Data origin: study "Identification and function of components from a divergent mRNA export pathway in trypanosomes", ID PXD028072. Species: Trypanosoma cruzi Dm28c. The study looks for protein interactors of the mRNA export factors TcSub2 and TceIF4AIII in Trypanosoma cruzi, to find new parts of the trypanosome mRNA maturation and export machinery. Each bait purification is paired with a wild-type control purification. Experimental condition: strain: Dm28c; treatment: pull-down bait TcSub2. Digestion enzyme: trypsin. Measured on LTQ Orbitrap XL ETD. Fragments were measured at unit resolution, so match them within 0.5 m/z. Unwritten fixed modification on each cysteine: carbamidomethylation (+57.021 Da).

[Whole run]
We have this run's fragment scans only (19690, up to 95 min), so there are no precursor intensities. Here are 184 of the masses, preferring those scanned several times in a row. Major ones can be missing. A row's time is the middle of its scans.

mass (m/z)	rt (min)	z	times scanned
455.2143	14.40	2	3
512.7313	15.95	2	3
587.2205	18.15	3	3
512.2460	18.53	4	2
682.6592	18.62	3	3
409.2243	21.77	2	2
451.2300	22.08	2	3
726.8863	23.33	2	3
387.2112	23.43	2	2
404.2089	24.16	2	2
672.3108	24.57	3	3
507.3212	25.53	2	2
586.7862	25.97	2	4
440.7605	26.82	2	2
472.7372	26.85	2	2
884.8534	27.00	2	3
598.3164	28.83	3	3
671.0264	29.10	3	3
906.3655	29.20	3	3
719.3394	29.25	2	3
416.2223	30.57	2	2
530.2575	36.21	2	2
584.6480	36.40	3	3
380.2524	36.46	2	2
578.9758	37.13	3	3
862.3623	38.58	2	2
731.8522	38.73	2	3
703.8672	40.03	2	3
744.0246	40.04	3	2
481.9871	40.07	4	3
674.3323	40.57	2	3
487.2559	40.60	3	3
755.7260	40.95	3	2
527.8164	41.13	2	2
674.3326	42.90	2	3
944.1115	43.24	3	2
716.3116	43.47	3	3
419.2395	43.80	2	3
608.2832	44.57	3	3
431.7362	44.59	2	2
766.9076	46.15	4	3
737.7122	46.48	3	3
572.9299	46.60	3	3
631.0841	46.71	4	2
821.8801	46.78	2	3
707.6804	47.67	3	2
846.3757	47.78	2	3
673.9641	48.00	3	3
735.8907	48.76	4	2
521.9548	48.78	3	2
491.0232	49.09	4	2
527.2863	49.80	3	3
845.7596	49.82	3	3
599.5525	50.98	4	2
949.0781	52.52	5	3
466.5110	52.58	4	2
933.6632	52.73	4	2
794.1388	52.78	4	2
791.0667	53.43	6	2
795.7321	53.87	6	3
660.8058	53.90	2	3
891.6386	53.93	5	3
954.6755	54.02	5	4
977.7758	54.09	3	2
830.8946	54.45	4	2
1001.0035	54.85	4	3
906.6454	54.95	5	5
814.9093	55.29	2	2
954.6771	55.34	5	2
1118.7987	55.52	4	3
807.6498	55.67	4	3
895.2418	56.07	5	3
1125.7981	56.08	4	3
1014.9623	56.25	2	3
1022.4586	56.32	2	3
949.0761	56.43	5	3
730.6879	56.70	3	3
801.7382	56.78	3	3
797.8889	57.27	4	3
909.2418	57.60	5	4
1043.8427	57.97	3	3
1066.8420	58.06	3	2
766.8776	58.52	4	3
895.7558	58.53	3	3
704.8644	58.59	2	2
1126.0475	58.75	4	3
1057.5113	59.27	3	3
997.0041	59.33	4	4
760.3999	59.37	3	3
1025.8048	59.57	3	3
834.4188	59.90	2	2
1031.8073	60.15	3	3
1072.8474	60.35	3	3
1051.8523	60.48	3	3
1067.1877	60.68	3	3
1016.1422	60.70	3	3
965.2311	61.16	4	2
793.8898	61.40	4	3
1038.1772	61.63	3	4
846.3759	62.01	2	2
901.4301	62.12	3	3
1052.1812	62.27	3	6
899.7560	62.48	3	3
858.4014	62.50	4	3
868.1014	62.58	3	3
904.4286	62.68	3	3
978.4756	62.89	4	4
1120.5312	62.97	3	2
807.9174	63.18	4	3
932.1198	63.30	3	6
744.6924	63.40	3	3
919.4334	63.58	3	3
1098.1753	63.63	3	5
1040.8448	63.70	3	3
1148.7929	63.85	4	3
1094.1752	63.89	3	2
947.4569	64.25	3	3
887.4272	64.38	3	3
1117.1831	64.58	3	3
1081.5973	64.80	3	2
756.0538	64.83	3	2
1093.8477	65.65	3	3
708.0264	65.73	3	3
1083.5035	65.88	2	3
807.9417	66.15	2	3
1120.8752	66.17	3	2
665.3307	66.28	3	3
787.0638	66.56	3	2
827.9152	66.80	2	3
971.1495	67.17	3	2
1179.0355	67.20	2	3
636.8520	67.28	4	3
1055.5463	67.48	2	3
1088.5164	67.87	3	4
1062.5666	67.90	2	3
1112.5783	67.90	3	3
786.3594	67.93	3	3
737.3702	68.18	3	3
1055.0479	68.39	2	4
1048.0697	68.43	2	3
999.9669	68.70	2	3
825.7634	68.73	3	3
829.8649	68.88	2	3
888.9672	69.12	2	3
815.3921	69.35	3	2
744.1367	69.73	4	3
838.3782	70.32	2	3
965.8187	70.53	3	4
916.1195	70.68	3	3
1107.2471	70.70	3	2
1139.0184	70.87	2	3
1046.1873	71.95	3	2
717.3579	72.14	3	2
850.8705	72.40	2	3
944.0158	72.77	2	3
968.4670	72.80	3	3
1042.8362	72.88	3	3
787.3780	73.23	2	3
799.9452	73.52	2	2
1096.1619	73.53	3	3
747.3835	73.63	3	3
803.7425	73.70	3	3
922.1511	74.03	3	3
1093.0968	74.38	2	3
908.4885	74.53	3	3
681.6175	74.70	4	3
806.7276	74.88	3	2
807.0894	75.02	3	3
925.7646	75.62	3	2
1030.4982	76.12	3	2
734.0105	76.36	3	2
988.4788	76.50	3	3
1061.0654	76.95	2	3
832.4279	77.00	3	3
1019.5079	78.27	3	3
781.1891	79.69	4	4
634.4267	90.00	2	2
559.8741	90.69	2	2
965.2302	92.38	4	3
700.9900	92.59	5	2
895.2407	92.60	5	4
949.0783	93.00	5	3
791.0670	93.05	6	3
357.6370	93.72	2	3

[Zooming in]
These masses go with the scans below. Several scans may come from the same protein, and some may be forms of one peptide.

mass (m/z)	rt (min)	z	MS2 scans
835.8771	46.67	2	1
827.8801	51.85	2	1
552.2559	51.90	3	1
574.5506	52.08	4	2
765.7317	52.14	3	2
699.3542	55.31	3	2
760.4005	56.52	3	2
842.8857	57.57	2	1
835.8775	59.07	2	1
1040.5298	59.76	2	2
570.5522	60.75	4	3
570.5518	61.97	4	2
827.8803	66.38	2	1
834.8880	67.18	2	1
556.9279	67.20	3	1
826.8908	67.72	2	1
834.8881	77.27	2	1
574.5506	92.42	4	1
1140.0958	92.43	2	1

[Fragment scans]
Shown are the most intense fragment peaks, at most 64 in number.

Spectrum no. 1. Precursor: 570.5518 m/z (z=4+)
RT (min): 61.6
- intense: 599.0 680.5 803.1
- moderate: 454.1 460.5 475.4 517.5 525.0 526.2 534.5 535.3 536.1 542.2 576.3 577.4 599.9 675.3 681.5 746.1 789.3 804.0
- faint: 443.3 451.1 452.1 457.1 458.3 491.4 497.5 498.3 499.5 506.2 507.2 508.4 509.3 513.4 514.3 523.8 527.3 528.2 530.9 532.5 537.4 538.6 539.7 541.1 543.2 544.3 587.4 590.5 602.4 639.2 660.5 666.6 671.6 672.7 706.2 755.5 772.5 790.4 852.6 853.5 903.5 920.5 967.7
Explained peaks:
454.1,b12+++
475.4,y4
517.5,b10++
542.2,y9++
576.3,y5
577.4,y5 isotope
599.0,b11++
675.3,y6
680.5,b12++
746.1,b13++
789.3,y7
790.4,y7 isotope
803.1,b14++
903.5,y8-NH3 or b16++
920.5,y8
Peptide call: AKLTLHGLAQYYMNVTEAQK
Posterior probability: 90%

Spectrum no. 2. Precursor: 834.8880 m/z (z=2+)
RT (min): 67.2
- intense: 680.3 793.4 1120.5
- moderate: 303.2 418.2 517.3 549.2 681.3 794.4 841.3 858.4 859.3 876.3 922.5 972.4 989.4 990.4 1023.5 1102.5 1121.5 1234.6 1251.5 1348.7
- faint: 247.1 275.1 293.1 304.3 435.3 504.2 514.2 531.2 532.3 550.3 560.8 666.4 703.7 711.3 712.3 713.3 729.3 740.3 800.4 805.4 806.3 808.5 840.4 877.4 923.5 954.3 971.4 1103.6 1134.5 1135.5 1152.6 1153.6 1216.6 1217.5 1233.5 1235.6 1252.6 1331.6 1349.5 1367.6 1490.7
Explained peaks:
293.1,a2
303.2,y2
418.2,y3
435.3,b3
517.3,y4
531.2,b4-H2O
549.2,b4
550.3,b4 isotope
560.8,y9++
680.3,y5
681.3,y5 isotope
729.3,b6-H2O
793.4,y6
794.4,y6 isotope
858.4,b7-H2O
876.3,b7
877.4,b7 isotope
922.5,y7
923.5,y7 isotope
971.4,b8-H2O
972.4,b8-NH3
989.4,b8
990.4,b8 isotope
1023.5,y8
1102.5,y9-H2O
1120.5,y9
1121.5,y9 isotope
1134.5,b9-H2O
1135.5,b9-NH3
1152.6,b9
1153.6,b9 isotope
1216.6,y10-H2O
1217.5,y10-NH3
1233.5,b10-H2O
1234.6,y10
1235.6,y10 isotope
1251.5,b10
1252.6,b10 isotope
1331.6,y11-NH3
1348.7,y11
Peptide call: [Delta:H(2)C(2)]-FM[Oxidation]NNPTEIYVDQR
Posterior probability: 55%

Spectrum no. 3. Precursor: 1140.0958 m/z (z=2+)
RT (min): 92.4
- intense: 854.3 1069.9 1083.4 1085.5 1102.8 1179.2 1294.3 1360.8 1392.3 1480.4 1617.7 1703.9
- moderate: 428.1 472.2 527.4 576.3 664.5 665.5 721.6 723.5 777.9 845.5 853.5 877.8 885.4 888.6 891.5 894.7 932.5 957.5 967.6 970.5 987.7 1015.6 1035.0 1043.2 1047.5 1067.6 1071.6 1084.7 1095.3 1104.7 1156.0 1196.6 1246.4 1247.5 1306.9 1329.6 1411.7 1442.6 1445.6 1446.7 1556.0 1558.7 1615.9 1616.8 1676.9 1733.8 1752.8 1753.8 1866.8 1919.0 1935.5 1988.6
Explained peaks:
527.4,b5
576.3,y5
664.5,b6
721.6,b7
723.5,y12++
888.6,b9-NH3
967.6,b17++
1015.6,b10-H2O
1083.4,y9
1104.7,y19++
1196.6,b11
1246.4,y10
1247.5,y10 isotope
1445.6,y12
1446.7,y12 isotope
1558.7,y13
1615.9,y14
1616.8,y14 isotope
1703.9,b15
1752.8,y15
1753.8,y15 isotope
Peptide call: AKLTLHGLAQYYMNVTEAQK
Posterior probability: 90%

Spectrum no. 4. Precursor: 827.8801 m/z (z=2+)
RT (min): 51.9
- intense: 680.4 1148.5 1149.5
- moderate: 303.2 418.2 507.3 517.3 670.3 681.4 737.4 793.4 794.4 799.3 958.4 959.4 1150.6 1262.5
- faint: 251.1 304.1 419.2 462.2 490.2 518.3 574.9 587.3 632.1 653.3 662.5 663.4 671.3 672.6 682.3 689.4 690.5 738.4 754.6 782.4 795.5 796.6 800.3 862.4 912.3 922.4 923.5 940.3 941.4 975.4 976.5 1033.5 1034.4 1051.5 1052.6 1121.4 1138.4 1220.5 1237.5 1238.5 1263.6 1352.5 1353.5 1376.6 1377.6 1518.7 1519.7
Explained peaks:
251.1,a2
303.2,y2
418.2,y3
419.2,y3 isotope
490.2,b4-NH3
507.3,b4
517.3,y4
518.3,y4 isotope
574.9,y9++
587.3,b5-NH3
680.4,y5
681.4,y5 isotope
793.4,y6
794.4,y6 isotope
862.4,b7
922.4,y7
923.5,y7 isotope
958.4,b8-NH3
959.4,b8-NH3 isotope
975.4,b8
976.5,b8 isotope
1033.5,y8-H2O
1051.5,y8
1121.4,b9-NH3
1138.4,b9
1148.5,y9
1149.5,y9 isotope
1220.5,b10-NH3
1237.5,b10
1238.5,b10 isotope
1262.5,y10
1263.6,y10 isotope
1352.5,b11
1353.5,b11 isotope
1376.6,y11
1377.6,y11 isotope
Peptide call: FMNNPT[Formyl]EIYVDQR
Posterior probability: 90%

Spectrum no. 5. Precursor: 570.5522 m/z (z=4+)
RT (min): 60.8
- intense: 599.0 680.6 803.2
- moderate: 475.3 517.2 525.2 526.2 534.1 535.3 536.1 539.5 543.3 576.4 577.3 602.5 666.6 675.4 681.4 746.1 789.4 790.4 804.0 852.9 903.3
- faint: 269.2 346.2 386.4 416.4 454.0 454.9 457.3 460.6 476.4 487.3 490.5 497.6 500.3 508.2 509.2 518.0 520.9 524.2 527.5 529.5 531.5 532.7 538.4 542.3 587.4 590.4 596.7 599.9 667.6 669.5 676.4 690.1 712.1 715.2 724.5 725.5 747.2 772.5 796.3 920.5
The same precursor as scan 1. Shared peaks include that scan's b13++, b14++, y4, y5, y6, y7, y8 and y9++.
Explained peaks:
346.2,y3
457.3,y4-H2O
475.3,y4
527.5,b5
542.3,y9++
576.4,y5
577.3,y5 isotope
599.0,b11++
675.4,y6
676.4,y6 isotope
680.6,b12++
746.1,b13++
772.5,y7-NH3
789.4,y7
790.4,y7 isotope
803.2,b14++
852.9,b15++
903.3,b16++ or y8-NH3
920.5,y8
Peptide call: AKLTLHGLAQYYMNVTEAQK
Posterior probability: 99%

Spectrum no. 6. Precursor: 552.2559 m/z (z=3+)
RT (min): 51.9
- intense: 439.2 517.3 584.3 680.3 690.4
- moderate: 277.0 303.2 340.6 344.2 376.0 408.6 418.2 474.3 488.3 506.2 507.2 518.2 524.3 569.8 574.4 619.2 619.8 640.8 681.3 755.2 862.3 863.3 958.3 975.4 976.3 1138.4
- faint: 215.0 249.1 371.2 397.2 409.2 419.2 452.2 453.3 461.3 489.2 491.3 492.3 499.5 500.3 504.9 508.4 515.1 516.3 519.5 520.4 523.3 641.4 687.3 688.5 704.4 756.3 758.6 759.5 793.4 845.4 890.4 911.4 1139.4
The same neutral mass as scan 4, at another charge and at about the same time. Shared peaks include that scan's b7, b8, b9, y2, y3, y4, y5 and y6.
Explained peaks:
303.2,y2
340.6,y5++
376.0,b3-NH3
397.2,y6++
418.2,y3
419.2,y3 isotope
488.3,b8++
500.3,y4-NH3
507.2,b4
517.3,y4
518.2,y4 isotope
569.8,b9++
619.2,b10++
680.3,y5
681.3,y5 isotope
793.4,y6
845.4,b7-NH3
862.3,b7
863.3,b7 isotope
958.3,b8-NH3
975.4,b8
976.3,b8 isotope
1138.4,b9
1139.4,b9 isotope
Peptide call: FMNNPT[Formyl]EIYVDQR
Posterior probability: 80%

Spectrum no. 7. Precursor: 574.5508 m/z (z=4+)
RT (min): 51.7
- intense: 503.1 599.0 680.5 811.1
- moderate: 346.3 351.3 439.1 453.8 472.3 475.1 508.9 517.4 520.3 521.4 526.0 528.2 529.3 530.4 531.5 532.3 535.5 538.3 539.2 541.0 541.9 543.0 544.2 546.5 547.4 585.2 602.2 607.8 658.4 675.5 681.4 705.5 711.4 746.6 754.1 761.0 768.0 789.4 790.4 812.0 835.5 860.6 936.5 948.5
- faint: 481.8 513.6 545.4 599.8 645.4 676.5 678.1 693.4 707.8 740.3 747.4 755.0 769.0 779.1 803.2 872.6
Relative to scan 5, this peptide measures about 15.99 Da heavier. The peaks in common include that scan's b11++, b12++, y3, y4, y6 and y7. Shifted by that mass, divided by the ion's charge: that scan's b13++ to 754.1, b14++ to 811.1, b15++ to 860.6, y8 to 936.5.
Explained peaks:
346.3,y3
475.1,y4
503.1,b13+++
517.4,b10++
541.0,b14+++
599.0,b11++
675.5,y6
680.5,b12++
754.1,b13++
789.4,y7
790.4,y7 isotope
811.1,b14++
860.6,b15++
936.5,y8
Peptide call: AKLTLHGLAQYYM[Oxidation]NVTEAQK
Posterior probability: 90%

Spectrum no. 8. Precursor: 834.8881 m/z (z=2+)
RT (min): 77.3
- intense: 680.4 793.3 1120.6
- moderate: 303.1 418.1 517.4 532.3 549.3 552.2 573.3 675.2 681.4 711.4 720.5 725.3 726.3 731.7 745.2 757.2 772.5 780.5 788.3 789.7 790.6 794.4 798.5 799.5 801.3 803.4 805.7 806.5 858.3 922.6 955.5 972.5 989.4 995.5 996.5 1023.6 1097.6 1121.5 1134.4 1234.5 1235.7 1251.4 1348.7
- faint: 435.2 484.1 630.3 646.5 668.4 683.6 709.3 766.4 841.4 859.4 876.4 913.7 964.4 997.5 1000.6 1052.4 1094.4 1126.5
Relative to scan 4, the neutral mass is about 14.02 Da heavier. The peaks in common include that scan's y2, y4, y5, y6 and y7. Moved by the same mass: that scan's b7 to 876.4, b8 to 989.4, b10 to 1251.4.
Explained peaks:
303.1,y2
418.1,y3 or b3-NH3
435.2,b3
517.4,y4
532.3,b4-NH3
549.3,b4
680.4,y5
681.4,y5 isotope
793.3,y6
794.4,y6 isotope
858.3,b7-H2O
876.4,b7
922.6,y7
989.4,b8
1023.6,y8
1120.6,y9
1121.5,y9 isotope
1134.4,b9-H2O
1234.5,y10 or b10-NH3
1251.4,b10
1348.7,y11
Peptide call: [Delta:H(2)C(2)]-FM[Oxidation]NNPTEIYVDQR
Posterior probability: 80%

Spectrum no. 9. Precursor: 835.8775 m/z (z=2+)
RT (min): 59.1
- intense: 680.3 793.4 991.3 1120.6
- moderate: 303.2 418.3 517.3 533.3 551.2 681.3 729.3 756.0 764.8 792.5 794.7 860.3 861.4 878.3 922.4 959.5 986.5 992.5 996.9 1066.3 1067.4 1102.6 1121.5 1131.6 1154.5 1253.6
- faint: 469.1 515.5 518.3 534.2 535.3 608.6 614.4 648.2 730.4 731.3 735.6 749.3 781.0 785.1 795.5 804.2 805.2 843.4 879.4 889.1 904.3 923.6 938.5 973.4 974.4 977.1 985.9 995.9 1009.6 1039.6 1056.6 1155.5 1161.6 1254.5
Against scan 4, the neutral mass is about 15.99 Da heavier. Shared peaks include scan 4's y2, y3, y4, y5, y6 and y7. Moved by the same mass: scan 4's b7 to 878.3, b8 to 991.3, b9 to 1154.5, b10 to 1253.6.
Explained peaks:
303.2,y2
418.3,y3
517.3,y4
518.3,y4 isotope
533.3,b4-H2O
551.2,b4
648.2,b5
680.3,y5
681.3,y5 isotope
731.3,b6-H2O
749.3,b6
793.4,y6
860.3,b7-H2O
861.4,b7-H2O isotope
878.3,b7
879.4,b7 isotope
922.4,y7
923.6,y7 isotope
973.4,b8-H2O
991.3,b8
992.5,b8 isotope
1102.6,y9-H2O
1120.6,y9
1121.5,y9 isotope
1154.5,b9
1155.5,b9 isotope
1253.6,b10
1254.5,b10 isotope
Peptide call: [Formyl]-FM[Oxidation]NNPTEIYVDQR
Posterior probability: 85%

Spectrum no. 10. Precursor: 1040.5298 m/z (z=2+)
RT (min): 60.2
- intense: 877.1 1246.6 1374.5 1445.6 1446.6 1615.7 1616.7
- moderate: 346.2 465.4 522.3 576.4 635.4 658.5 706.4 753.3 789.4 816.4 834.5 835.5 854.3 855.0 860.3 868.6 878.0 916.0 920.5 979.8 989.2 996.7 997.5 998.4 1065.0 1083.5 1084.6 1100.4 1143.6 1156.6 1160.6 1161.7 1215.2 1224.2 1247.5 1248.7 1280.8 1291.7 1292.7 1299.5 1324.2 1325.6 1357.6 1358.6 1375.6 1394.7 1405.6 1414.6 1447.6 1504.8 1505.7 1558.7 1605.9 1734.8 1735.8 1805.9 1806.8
Relative to scan 3, the neutral mass is about 199.13 Da lighter. Recurring here: that scan's y5, y9, y10, y12, y13 and y14. Shifted by that mass: that scan's b6 to 465.4 (b4 here), b7 to 522.3 (b5 here), b11 to 997.5 (b9 here), b15 to 1504.8 (b13 here).
Explained peaks:
346.2,y3
465.4,b4
522.3,b5
576.4,y5
635.4,b6
706.4,b7
789.4,y7
816.4,b8-H2O
834.5,b8
835.5,b8 isotope
877.1,y15++
920.5,y8
997.5,b9
998.4,b9 isotope
1083.5,y9
1084.6,y9 isotope
1143.6,b10-NH3
1160.6,b10
1161.7,b10 isotope
1246.6,y10
1247.5,y10 isotope
1291.7,b11
1292.7,b11 isotope
1357.6,y11-NH3
1358.6,y11-NH3 isotope
1374.5,y11
1375.6,y11 isotope
1405.6,b12
1445.6,y12
1446.6,y12 isotope
1504.8,b13
1558.7,y13
1605.9,b14
1615.7,y14
1616.7,y14 isotope
1734.8,b15
1805.9,b16
1806.8,b16 isotope
Peptide call: LTLHGLAQYYMNVTEAQK
Posterior probability: 99%

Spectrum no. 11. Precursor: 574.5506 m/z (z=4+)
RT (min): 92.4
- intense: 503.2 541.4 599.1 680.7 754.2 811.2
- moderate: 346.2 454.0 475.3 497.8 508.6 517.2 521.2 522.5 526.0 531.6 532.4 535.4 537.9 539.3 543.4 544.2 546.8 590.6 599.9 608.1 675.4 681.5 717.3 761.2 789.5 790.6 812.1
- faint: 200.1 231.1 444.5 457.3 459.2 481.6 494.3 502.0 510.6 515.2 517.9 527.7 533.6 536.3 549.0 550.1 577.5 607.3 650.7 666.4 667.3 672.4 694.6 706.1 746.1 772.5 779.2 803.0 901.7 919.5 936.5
The same precursor as scan 7, but 41 min later. Shared peaks include scan 7's b13+++, b14++, b14+++, y3, y4, y6, y7 and y8.
Explained peaks:
200.1,b2
346.2,y3
457.3,y4-H2O
475.3,y4
503.2,b13+++
508.6,b10-H2O++
517.2,b10++
541.4,b14+++
599.1,b11++
675.4,y6
680.7,b12++
717.3,b19+++
754.2,b13++
772.5,y7-NH3
779.2,y13-H2O++
789.5,y7
790.6,y7 isotope
811.2,b14++
919.5,y8-NH3
936.5,y8
Peptide call: AKLTLHGLAQYYM[Oxidation]NVTEAQK
Posterior probability: 99%

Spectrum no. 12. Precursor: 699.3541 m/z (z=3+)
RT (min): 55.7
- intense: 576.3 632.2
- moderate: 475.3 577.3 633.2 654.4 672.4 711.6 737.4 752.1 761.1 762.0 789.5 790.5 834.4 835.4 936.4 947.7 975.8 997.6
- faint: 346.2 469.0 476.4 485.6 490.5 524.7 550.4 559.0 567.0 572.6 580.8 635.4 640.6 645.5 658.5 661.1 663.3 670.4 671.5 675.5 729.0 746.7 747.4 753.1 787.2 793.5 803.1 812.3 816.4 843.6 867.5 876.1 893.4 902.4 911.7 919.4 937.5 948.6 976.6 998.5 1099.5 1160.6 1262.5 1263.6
Relative to scan 10, this peptide measures about 16.00 Da heavier. Shared peaks include scan 10's b6, b8, b9, b10, y3, y5 and y7. Moved by the same mass: scan 10's y8 to 936.4, y9 to 1099.5, y10 to 1262.5.
Explained peaks:
346.2,y3
475.3,y4
476.4,y4 isotope
550.4,y9++
576.3,y5
577.3,y5 isotope
580.8,b10++
632.2,y10++
635.4,b6
654.4,b11++
675.5,y6
711.6,b12++
752.1,b13-H2O++
761.1,b13++
789.5,y7
790.5,y7 isotope
834.4,b8
835.4,b8 isotope
902.4,b16-H2O++
911.7,b16++
919.4,y8-NH3
936.4,y8
937.5,y8 isotope
975.8,b17++
997.6,b9
998.5,b9 isotope
1099.5,y9
1160.6,b10
1262.5,y10
1263.6,y10 isotope
Peptide call: LTLHGLAQYYM[Oxidation]NVTEAQK
Posterior probability: 99%

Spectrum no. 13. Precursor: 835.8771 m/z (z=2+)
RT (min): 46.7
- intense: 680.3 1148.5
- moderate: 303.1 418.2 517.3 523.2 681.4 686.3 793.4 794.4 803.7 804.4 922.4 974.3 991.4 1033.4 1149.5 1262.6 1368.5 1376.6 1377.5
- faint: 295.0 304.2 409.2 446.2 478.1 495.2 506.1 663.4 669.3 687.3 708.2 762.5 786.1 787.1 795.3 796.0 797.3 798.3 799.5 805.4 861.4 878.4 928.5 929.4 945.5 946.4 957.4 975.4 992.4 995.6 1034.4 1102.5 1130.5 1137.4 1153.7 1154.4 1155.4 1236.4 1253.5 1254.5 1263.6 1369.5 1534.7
Same precursor as scan 9, but 12 min earlier. A modification may sit on another residue here, which would move the fragments between the two sites. Recurring here: scan 9's b9, b10, y2, y3, y4, y5, y6 and y7.
Explained peaks:
295.0,b2
303.1,y2
409.2,b3
418.2,y3
495.2,a4
506.1,b4-NH3
517.3,y4
523.2,b4
680.3,y5
681.4,y5 isotope
762.5,y12++
793.4,y6
794.4,y6 isotope
861.4,b7-NH3
878.4,b7
922.4,y7
974.3,b8-NH3
975.4,b8-NH3 isotope
991.4,b8
992.4,b8 isotope
1033.4,y8-H2O
1130.5,y9-H2O
1137.4,b9-NH3
1148.5,y9
1149.5,y9 isotope
1154.4,b9
1155.4,b9 isotope
1236.4,b10-NH3
1253.5,b10
1254.5,b10 isotope
1262.6,y10
1263.6,y10 isotope
1368.5,b11
1369.5,b11 isotope
1376.6,y11
1377.5,y11 isotope
Peptide call: FM[Oxidation]NNPT[Formyl]EIYVDQR
Posterior probability: 90%

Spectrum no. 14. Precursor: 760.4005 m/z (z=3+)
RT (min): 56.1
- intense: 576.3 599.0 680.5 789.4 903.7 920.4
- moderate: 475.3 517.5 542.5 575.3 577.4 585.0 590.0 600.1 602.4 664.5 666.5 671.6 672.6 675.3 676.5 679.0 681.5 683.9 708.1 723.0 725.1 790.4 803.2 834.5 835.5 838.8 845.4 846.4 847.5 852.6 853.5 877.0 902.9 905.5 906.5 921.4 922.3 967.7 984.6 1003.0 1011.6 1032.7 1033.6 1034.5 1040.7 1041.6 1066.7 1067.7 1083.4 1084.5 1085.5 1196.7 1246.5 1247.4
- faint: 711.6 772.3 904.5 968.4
Same neutral mass as scan 5, at another charge, but 5 min earlier. Shared peaks include scan 5's b12++, b14++, b15++, y4, y5, y6, y7 and y8.
Explained peaks:
475.3,y4
517.5,b10++
576.3,y5
577.4,y5 isotope
599.0,b11++
675.3,y6
676.5,y6 isotope
680.5,b12++
789.4,y7
790.4,y7 isotope
803.2,b14++
834.5,b8
835.5,b8 isotope
852.6,b15++
877.0,y15++
902.9,b16++
905.5,b9
906.5,b9 isotope
920.4,y8
921.4,y8 isotope
967.7,b17++
1003.0,b18++
1033.6,b10
1034.5,b10 isotope
1040.7,y18++
1083.4,y9
1084.5,y9 isotope
1196.7,b11
1246.5,y10
1247.4,y10 isotope
Peptide call: AKLTLHGLAQYYMNVTEAQK
Posterior probability: 99%

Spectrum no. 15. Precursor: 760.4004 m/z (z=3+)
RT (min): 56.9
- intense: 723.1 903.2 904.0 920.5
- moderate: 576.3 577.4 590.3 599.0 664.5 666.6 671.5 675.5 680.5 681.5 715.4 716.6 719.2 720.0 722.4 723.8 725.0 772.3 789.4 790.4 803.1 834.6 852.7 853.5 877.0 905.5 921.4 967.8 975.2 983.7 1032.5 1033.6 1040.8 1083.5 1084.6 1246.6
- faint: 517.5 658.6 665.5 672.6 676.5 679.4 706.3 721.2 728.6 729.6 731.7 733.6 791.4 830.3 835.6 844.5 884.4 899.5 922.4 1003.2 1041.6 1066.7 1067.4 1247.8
The same precursor as scan 14. Shared peaks include that scan's y5, y6, y7, y8, y9, y10, y15++ and y18++.
Explained peaks:
517.5,b10++
576.3,y5
577.4,y5 isotope
599.0,b11++
664.5,b6
665.5,b6 isotope
671.5,b12-H2O++
675.5,y6
676.5,y6 isotope
680.5,b12++
723.1,y12++
789.4,y7
790.4,y7 isotope
803.1,b14++
834.6,b8
835.6,b8 isotope
852.7,b15++
877.0,y15++
903.2,b16++
905.5,b9
920.5,y8
921.4,y8 isotope
967.8,b17++
1003.2,b18++
1040.8,y18++
1083.5,y9
1084.6,y9 isotope
1246.6,y10
1247.8,y10 isotope
Peptide call: AKLTLHGLAQYYMNVTEAQK
Posterior probability: 99%

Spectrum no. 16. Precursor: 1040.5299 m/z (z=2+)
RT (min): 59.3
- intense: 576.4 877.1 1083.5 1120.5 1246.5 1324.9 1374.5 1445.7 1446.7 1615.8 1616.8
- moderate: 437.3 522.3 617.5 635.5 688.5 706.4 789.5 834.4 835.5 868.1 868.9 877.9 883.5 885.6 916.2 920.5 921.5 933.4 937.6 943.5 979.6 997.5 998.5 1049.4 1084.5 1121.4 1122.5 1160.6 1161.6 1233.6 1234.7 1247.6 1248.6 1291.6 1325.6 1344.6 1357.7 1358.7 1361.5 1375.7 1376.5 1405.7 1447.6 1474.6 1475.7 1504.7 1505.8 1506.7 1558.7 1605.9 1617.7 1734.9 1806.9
The same precursor as scan 10. Recurring here: scan 10's y8, y9, y10, y11, y12, y13, y14 and y15++.
Explained peaks:
437.3,a4
522.3,b5
576.4,y5
635.5,b6
688.5,b7-H2O
706.4,b7
789.5,y7
834.4,b8
835.5,b8 isotope
868.1,b15++ or y15-H2O++
877.1,y15++
920.5,y8
921.5,y8 isotope
933.4,y16++
979.6,b9-H2O
997.5,b9
1083.5,y9
1084.5,y9 isotope
1160.6,b10
1161.6,b10 isotope
1246.5,y10
1247.6,y10 isotope
1291.6,b11
1374.5,y11
1375.7,y11 isotope
1405.7,b12
1445.7,y12
1446.7,y12 isotope
1504.7,b13
1505.8,b13 isotope
1558.7,y13
1605.9,b14
1615.8,y14
1616.8,y14 isotope
1734.9,b15
Peptide call: LTLHGLAQYYMNVTEAQK
Posterior probability: 99%

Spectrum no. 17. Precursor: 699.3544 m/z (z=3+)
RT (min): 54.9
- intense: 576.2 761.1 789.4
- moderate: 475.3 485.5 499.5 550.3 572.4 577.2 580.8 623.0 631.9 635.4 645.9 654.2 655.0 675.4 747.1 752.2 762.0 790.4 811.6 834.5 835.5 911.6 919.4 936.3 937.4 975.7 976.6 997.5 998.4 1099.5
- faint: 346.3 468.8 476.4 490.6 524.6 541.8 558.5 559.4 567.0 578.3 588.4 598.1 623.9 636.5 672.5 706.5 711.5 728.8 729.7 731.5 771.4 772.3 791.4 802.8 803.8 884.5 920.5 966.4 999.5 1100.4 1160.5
Same precursor as scan 12. Shared peaks include scan 12's y4, y5, y6, y7, y8, y9, y9++ and y10++.
Explained peaks:
346.3,y3
468.8,y8++
475.3,y4
476.4,y4 isotope
499.5,b9++
550.3,y9++
576.2,y5
577.2,y5 isotope
580.8,b10++
631.9,y10++
635.4,b6
654.2,b11++
675.4,y6
706.5,b7
711.5,b12++
731.5,y12++
761.1,b13++
771.4,y7-H2O
772.3,y7-NH3
789.4,y7
790.4,y7 isotope
811.6,b14++
834.5,b8
835.5,b8 isotope
911.6,b16++
919.4,y8-NH3
920.5,y8-NH3 isotope
936.3,y8
937.4,y8 isotope
966.4,b17-H2O++
975.7,b17++
997.5,b9
998.4,b9 isotope
1099.5,y9
1100.4,y9 isotope
1160.5,b10
Peptide call: LTLHGLAQYYM[Oxidation]NVTEAQK
Posterior probability: 99%

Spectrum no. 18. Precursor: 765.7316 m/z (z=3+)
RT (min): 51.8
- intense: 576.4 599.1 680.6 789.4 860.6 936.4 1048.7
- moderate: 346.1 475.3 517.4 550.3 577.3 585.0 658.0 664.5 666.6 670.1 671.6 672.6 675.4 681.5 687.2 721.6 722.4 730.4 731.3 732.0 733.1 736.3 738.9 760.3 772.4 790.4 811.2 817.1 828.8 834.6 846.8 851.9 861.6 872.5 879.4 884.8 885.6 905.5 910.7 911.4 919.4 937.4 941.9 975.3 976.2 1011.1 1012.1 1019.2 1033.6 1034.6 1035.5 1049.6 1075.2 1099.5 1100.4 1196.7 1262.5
The same neutral mass as scan 11, in a different charge state, but 41 min earlier. Recurring here: that scan's b11++, b12++, b14++, y3, y4, y6, y7 and y8.
Explained peaks:
346.1,y3
475.3,y4
517.4,b10++
550.3,y9++
576.4,y5
577.3,y5 isotope
599.1,b11++
664.5,b6
671.6,b12-H2O++
675.4,y6
680.6,b12++
731.3,y12++
772.4,y7-NH3
789.4,y7
790.4,y7 isotope
811.2,b14++
834.6,b8
860.6,b15++
884.8,y15++
905.5,b9
919.4,y8-NH3
936.4,y8
937.4,y8 isotope
941.9,y16++
975.3,b17++
1011.1,b18++
1033.6,b10
1034.6,b10 isotope
1048.7,y18++
1075.2,b19++
1099.5,y9
1100.4,y9 isotope
1196.7,b11
1262.5,y10
Peptide call: AKLTLHGLAQYYM[Oxidation]NVTEAQK
Posterior probability: 99%

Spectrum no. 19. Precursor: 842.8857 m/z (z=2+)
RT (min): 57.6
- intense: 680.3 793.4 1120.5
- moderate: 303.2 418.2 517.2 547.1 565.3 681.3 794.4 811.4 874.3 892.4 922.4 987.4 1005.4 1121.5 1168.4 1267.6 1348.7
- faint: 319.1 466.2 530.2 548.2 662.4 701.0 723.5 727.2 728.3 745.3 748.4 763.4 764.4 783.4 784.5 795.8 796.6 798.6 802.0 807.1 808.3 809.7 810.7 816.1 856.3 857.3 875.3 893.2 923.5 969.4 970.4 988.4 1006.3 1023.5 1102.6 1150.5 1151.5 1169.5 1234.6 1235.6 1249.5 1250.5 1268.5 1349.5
Relative to scan 9, this peptide measures about 14.02 Da heavier. Shared peaks include scan 9's y2, y3, y4, y5, y6, y7 and y9. Moved by the same mass: scan 9's b4 to 565.3, b6 to 763.4, b7 to 892.4, b8 to 1005.4, b9 to 1168.4.
Explained peaks:
303.2,y2
319.1,b2-H2O
418.2,y3
517.2,y4
547.1,b4-H2O
565.3,b4
680.3,y5
681.3,y5 isotope
745.3,b6-H2O
748.4,y12++
763.4,b6
793.4,y6
794.4,y6 isotope
874.3,b7-H2O
892.4,b7
893.2,b7 isotope
922.4,y7
923.5,y7 isotope
987.4,b8-H2O
1005.4,b8
1006.3,b8 isotope
1023.5,y8
1102.6,y9-H2O
1120.5,y9
1121.5,y9 isotope
1150.5,b9-H2O
1168.4,b9
1169.5,b9 isotope
1234.6,y10
1235.6,y10 isotope
1249.5,b10-H2O
1267.6,b10
1268.5,b10 isotope
1348.7,y11
1349.5,y11 isotope
Peptide call: [Acetyl]-FM[Oxidation]NNPTEIYVDQR
Posterior probability: 70%

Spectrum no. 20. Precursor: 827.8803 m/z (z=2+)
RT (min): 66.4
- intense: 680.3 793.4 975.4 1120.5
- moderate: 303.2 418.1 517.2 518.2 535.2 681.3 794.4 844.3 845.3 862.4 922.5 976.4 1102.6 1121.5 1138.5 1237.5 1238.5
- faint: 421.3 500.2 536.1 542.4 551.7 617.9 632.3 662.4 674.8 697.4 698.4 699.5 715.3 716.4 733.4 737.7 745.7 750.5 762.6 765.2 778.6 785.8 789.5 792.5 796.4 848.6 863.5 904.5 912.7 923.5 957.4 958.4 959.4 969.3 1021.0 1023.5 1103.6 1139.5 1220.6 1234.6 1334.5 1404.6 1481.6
The same precursor as scan 4, but 15 min later. A modification may sit on another residue here, which would move the fragments between the two sites. Shared peaks include that scan's b9, b10, y2, y3, y4, y5, y6 and y7.
Explained peaks:
303.2,y2
418.1,y3
500.2,y4-NH3
517.2,y4
535.2,b4
536.1,b4 isotope
617.9,y10++
632.3,b5
662.4,y5-H2O
674.8,y11++
680.3,y5
681.3,y5 isotope
715.3,b6-H2O
733.4,b6
793.4,y6
794.4,y6 isotope
844.3,b7-H2O
862.4,b7
863.5,b7 isotope
904.5,y7-H2O
922.5,y7
923.5,y7 isotope
957.4,b8-H2O
958.4,b8-NH3
959.4,b8-NH3 isotope
975.4,b8
976.4,b8 isotope
1023.5,y8
1102.6,y9-H2O
1120.5,y9
1121.5,y9 isotope
1138.5,b9
1139.5,b9 isotope
1220.6,b10-NH3
1234.6,y10
1237.5,b10
1238.5,b10 isotope
1334.5,b11-H2O
Peptide call: [Formyl]-FMNNPTEIYVDQR
Posterior probability: 85%

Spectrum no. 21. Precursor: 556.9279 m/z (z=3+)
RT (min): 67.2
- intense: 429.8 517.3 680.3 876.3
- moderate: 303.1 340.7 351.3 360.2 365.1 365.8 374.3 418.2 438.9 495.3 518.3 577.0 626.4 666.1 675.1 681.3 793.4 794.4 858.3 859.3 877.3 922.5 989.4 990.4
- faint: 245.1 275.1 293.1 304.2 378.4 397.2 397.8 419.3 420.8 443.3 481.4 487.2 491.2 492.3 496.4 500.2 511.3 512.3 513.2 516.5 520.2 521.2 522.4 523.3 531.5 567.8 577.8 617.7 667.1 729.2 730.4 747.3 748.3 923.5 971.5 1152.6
Compared with scan 13, the neutral mass is about 1.98 Da lighter. The peaks in common include scan 13's y2, y3, y4, y5, y6 and y7.
Explained peaks:
293.1,a2
303.1,y2
340.7,y5++
365.1,b6-H2O++
374.3,b6++
397.2,y6++
418.2,y3
419.3,y3 isotope
429.8,b7-H2O++
438.9,b7++
495.3,b8++
500.2,y4-NH3
517.3,y4
518.3,y4 isotope
521.2,a4
567.8,b9-H2O++
577.0,b9++
626.4,b10++
666.1,y11-H2O++
675.1,y11++ or b11-H2O++
680.3,y5
681.3,y5 isotope
747.3,b6
793.4,y6
794.4,y6 isotope
858.3,b7-H2O
876.3,b7
877.3,b7 isotope
922.5,y7
923.5,y7 isotope
971.5,b8-H2O
989.4,b8
990.4,b8 isotope
1152.6,b9
Peptide call: [Delta:H(2)C(2)]-FM[Oxidation]NNPTEIYVDQR
Posterior probability: 85%

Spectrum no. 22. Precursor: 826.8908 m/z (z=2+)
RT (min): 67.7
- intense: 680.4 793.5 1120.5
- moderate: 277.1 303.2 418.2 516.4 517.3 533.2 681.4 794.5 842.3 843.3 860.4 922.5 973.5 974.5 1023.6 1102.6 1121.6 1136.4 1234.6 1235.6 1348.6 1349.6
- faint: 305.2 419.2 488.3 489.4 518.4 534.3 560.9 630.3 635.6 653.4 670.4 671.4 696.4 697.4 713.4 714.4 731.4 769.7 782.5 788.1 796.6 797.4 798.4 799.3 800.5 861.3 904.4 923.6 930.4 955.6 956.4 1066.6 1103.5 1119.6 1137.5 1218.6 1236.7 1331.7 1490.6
Against scan 21, this peptide measures about 15.99 Da lighter. The peaks in common include scan 21's y2, y3, y4, y5, y6 and y7. Moved by the same mass: scan 21's b6 to 731.4, b7 to 860.4, b8 to 973.5, b9 to 1136.4.
Explained peaks:
277.1,a2
303.2,y2
305.2,b2
418.2,y3
419.2,b3
517.3,y4
518.4,y4 isotope
533.2,b4
534.3,b4 isotope
560.9,y9++
630.3,b5
680.4,y5
681.4,y5 isotope
713.4,b6-H2O
714.4,b6-NH3
731.4,b6
793.5,y6
794.5,y6 isotope
842.3,b7-H2O
860.4,b7
861.3,b7 isotope
904.4,y7-H2O
922.5,y7
923.6,y7 isotope
956.4,b8-NH3
973.5,b8
974.5,b8 isotope
1023.6,y8
1102.6,y9-H2O
1120.5,y9
1121.6,y9 isotope
1136.4,b9
1137.5,b9 isotope
1218.6,b10-NH3
1234.6,y10
1235.6,b10
1236.7,b10 isotope
1331.7,y11-NH3
1348.6,y11
1349.6,y11 isotope
Peptide call: [Delta:H(2)C(2)]-FMNNPTEIYVDQR
Posterior probability: 85%

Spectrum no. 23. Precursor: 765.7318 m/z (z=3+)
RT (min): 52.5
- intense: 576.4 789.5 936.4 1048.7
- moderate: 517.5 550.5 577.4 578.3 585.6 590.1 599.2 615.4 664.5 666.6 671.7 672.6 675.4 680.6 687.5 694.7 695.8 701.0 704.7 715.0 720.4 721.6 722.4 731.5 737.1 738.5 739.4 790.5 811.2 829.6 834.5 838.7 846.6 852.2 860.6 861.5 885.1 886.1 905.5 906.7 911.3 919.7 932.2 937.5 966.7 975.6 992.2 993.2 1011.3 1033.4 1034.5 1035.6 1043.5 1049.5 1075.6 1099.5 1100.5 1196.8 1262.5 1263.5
Same neutral mass as scan 11, at another charge, but 40 min earlier. The peaks in common include scan 11's b10++, b11++, b12++, b14++, y6, y7 and y8.
Explained peaks:
517.5,b10++
576.4,y5
577.4,y5 isotope
599.2,b11++
664.5,b6
675.4,y6
680.6,b12++
695.8,y11++
721.6,b7
731.5,y12++
789.5,y7
790.5,y7 isotope
811.2,b14++
834.5,b8
860.6,b15++
885.1,y15++
905.5,b9
911.3,b16++
936.4,y8
937.5,y8 isotope
975.6,b17++
992.2,y17++
1011.3,b18++
1048.7,y18++
1099.5,y9
1196.8,b11
1262.5,y10
1263.5,y10 isotope
Peptide call: AKLTLHGLAQYYM[Oxidation]NVTEAQK
Posterior probability: 99%

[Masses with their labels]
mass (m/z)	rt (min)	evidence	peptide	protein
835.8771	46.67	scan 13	FM[Oxidation]NNPT[Formyl]EIYVDQR	RNA helicase (V5B1V6)
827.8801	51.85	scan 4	FMNNPT[Formyl]EIYVDQR	RNA helicase (V5B1V6)
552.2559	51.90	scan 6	FMNNPT[Formyl]EIYVDQR (uncertain)	RNA helicase (V5B1V6), if the peptide is right
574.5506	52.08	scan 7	AKLTLHGLAQYYM[Oxidation]NVTEAQK	RNA helicase (V5B1V6)
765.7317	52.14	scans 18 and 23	AKLTLHGLAQYYM[Oxidation]NVTEAQK	RNA helicase (V5B1V6)
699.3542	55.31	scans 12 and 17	LTLHGLAQYYM[Oxidation]NVTEAQK	RNA helicase (V5B1V6)
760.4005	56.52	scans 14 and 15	AKLTLHGLAQYYMNVTEAQK	RNA helicase (V5B1V6)
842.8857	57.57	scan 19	[Acetyl]-FM[Oxidation]NNPTEIYVDQR (uncertain)	RNA helicase (V5B1V6), if the peptide is right
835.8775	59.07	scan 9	[Formyl]-FM[Oxidation]NNPTEIYVDQR	RNA helicase (V5B1V6)
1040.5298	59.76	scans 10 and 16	LTLHGLAQYYMNVTEAQK	RNA helicase (V5B1V6)
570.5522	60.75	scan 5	AKLTLHGLAQYYMNVTEAQK	RNA helicase (V5B1V6)
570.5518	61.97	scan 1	AKLTLHGLAQYYMNVTEAQK	RNA helicase (V5B1V6)
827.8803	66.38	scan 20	[Formyl]-FMNNPTEIYVDQR	RNA helicase (V5B1V6)
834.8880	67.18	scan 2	[Delta:H(2)C(2)]-FM[Oxidation]NNPTEIYVDQR (uncertain)	RNA helicase (V5B1V6), if the peptide is right
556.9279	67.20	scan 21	[Delta:H(2)C(2)]-FM[Oxidation]NNPTEIYVDQR	RNA helicase (V5B1V6)
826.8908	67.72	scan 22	[Delta:H(2)C(2)]-FMNNPTEIYVDQR	RNA helicase (V5B1V6)
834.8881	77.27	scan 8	[Delta:H(2)C(2)]-FM[Oxidation]NNPTEIYVDQR (uncertain)	RNA helicase (V5B1V6), if the peptide is right
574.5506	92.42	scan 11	AKLTLHGLAQYYM[Oxidation]NVTEAQK	RNA helicase (V5B1V6)
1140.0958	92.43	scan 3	AKLTLHGLAQYYMNVTEAQK	RNA helicase (V5B1V6)

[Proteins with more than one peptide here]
- Scans 1, 3, 4, 5, 7, 9, 10, 11, 12, 13, 14, 15, 16, 17, 18, 20, 21, 22 and 23: 3 peptides of RNA helicase (TCDM_04204, V5B1V6). These scans cover residues 238-270 of its 436 residues. Scans 2, 6, 8 and 19 may belong here too.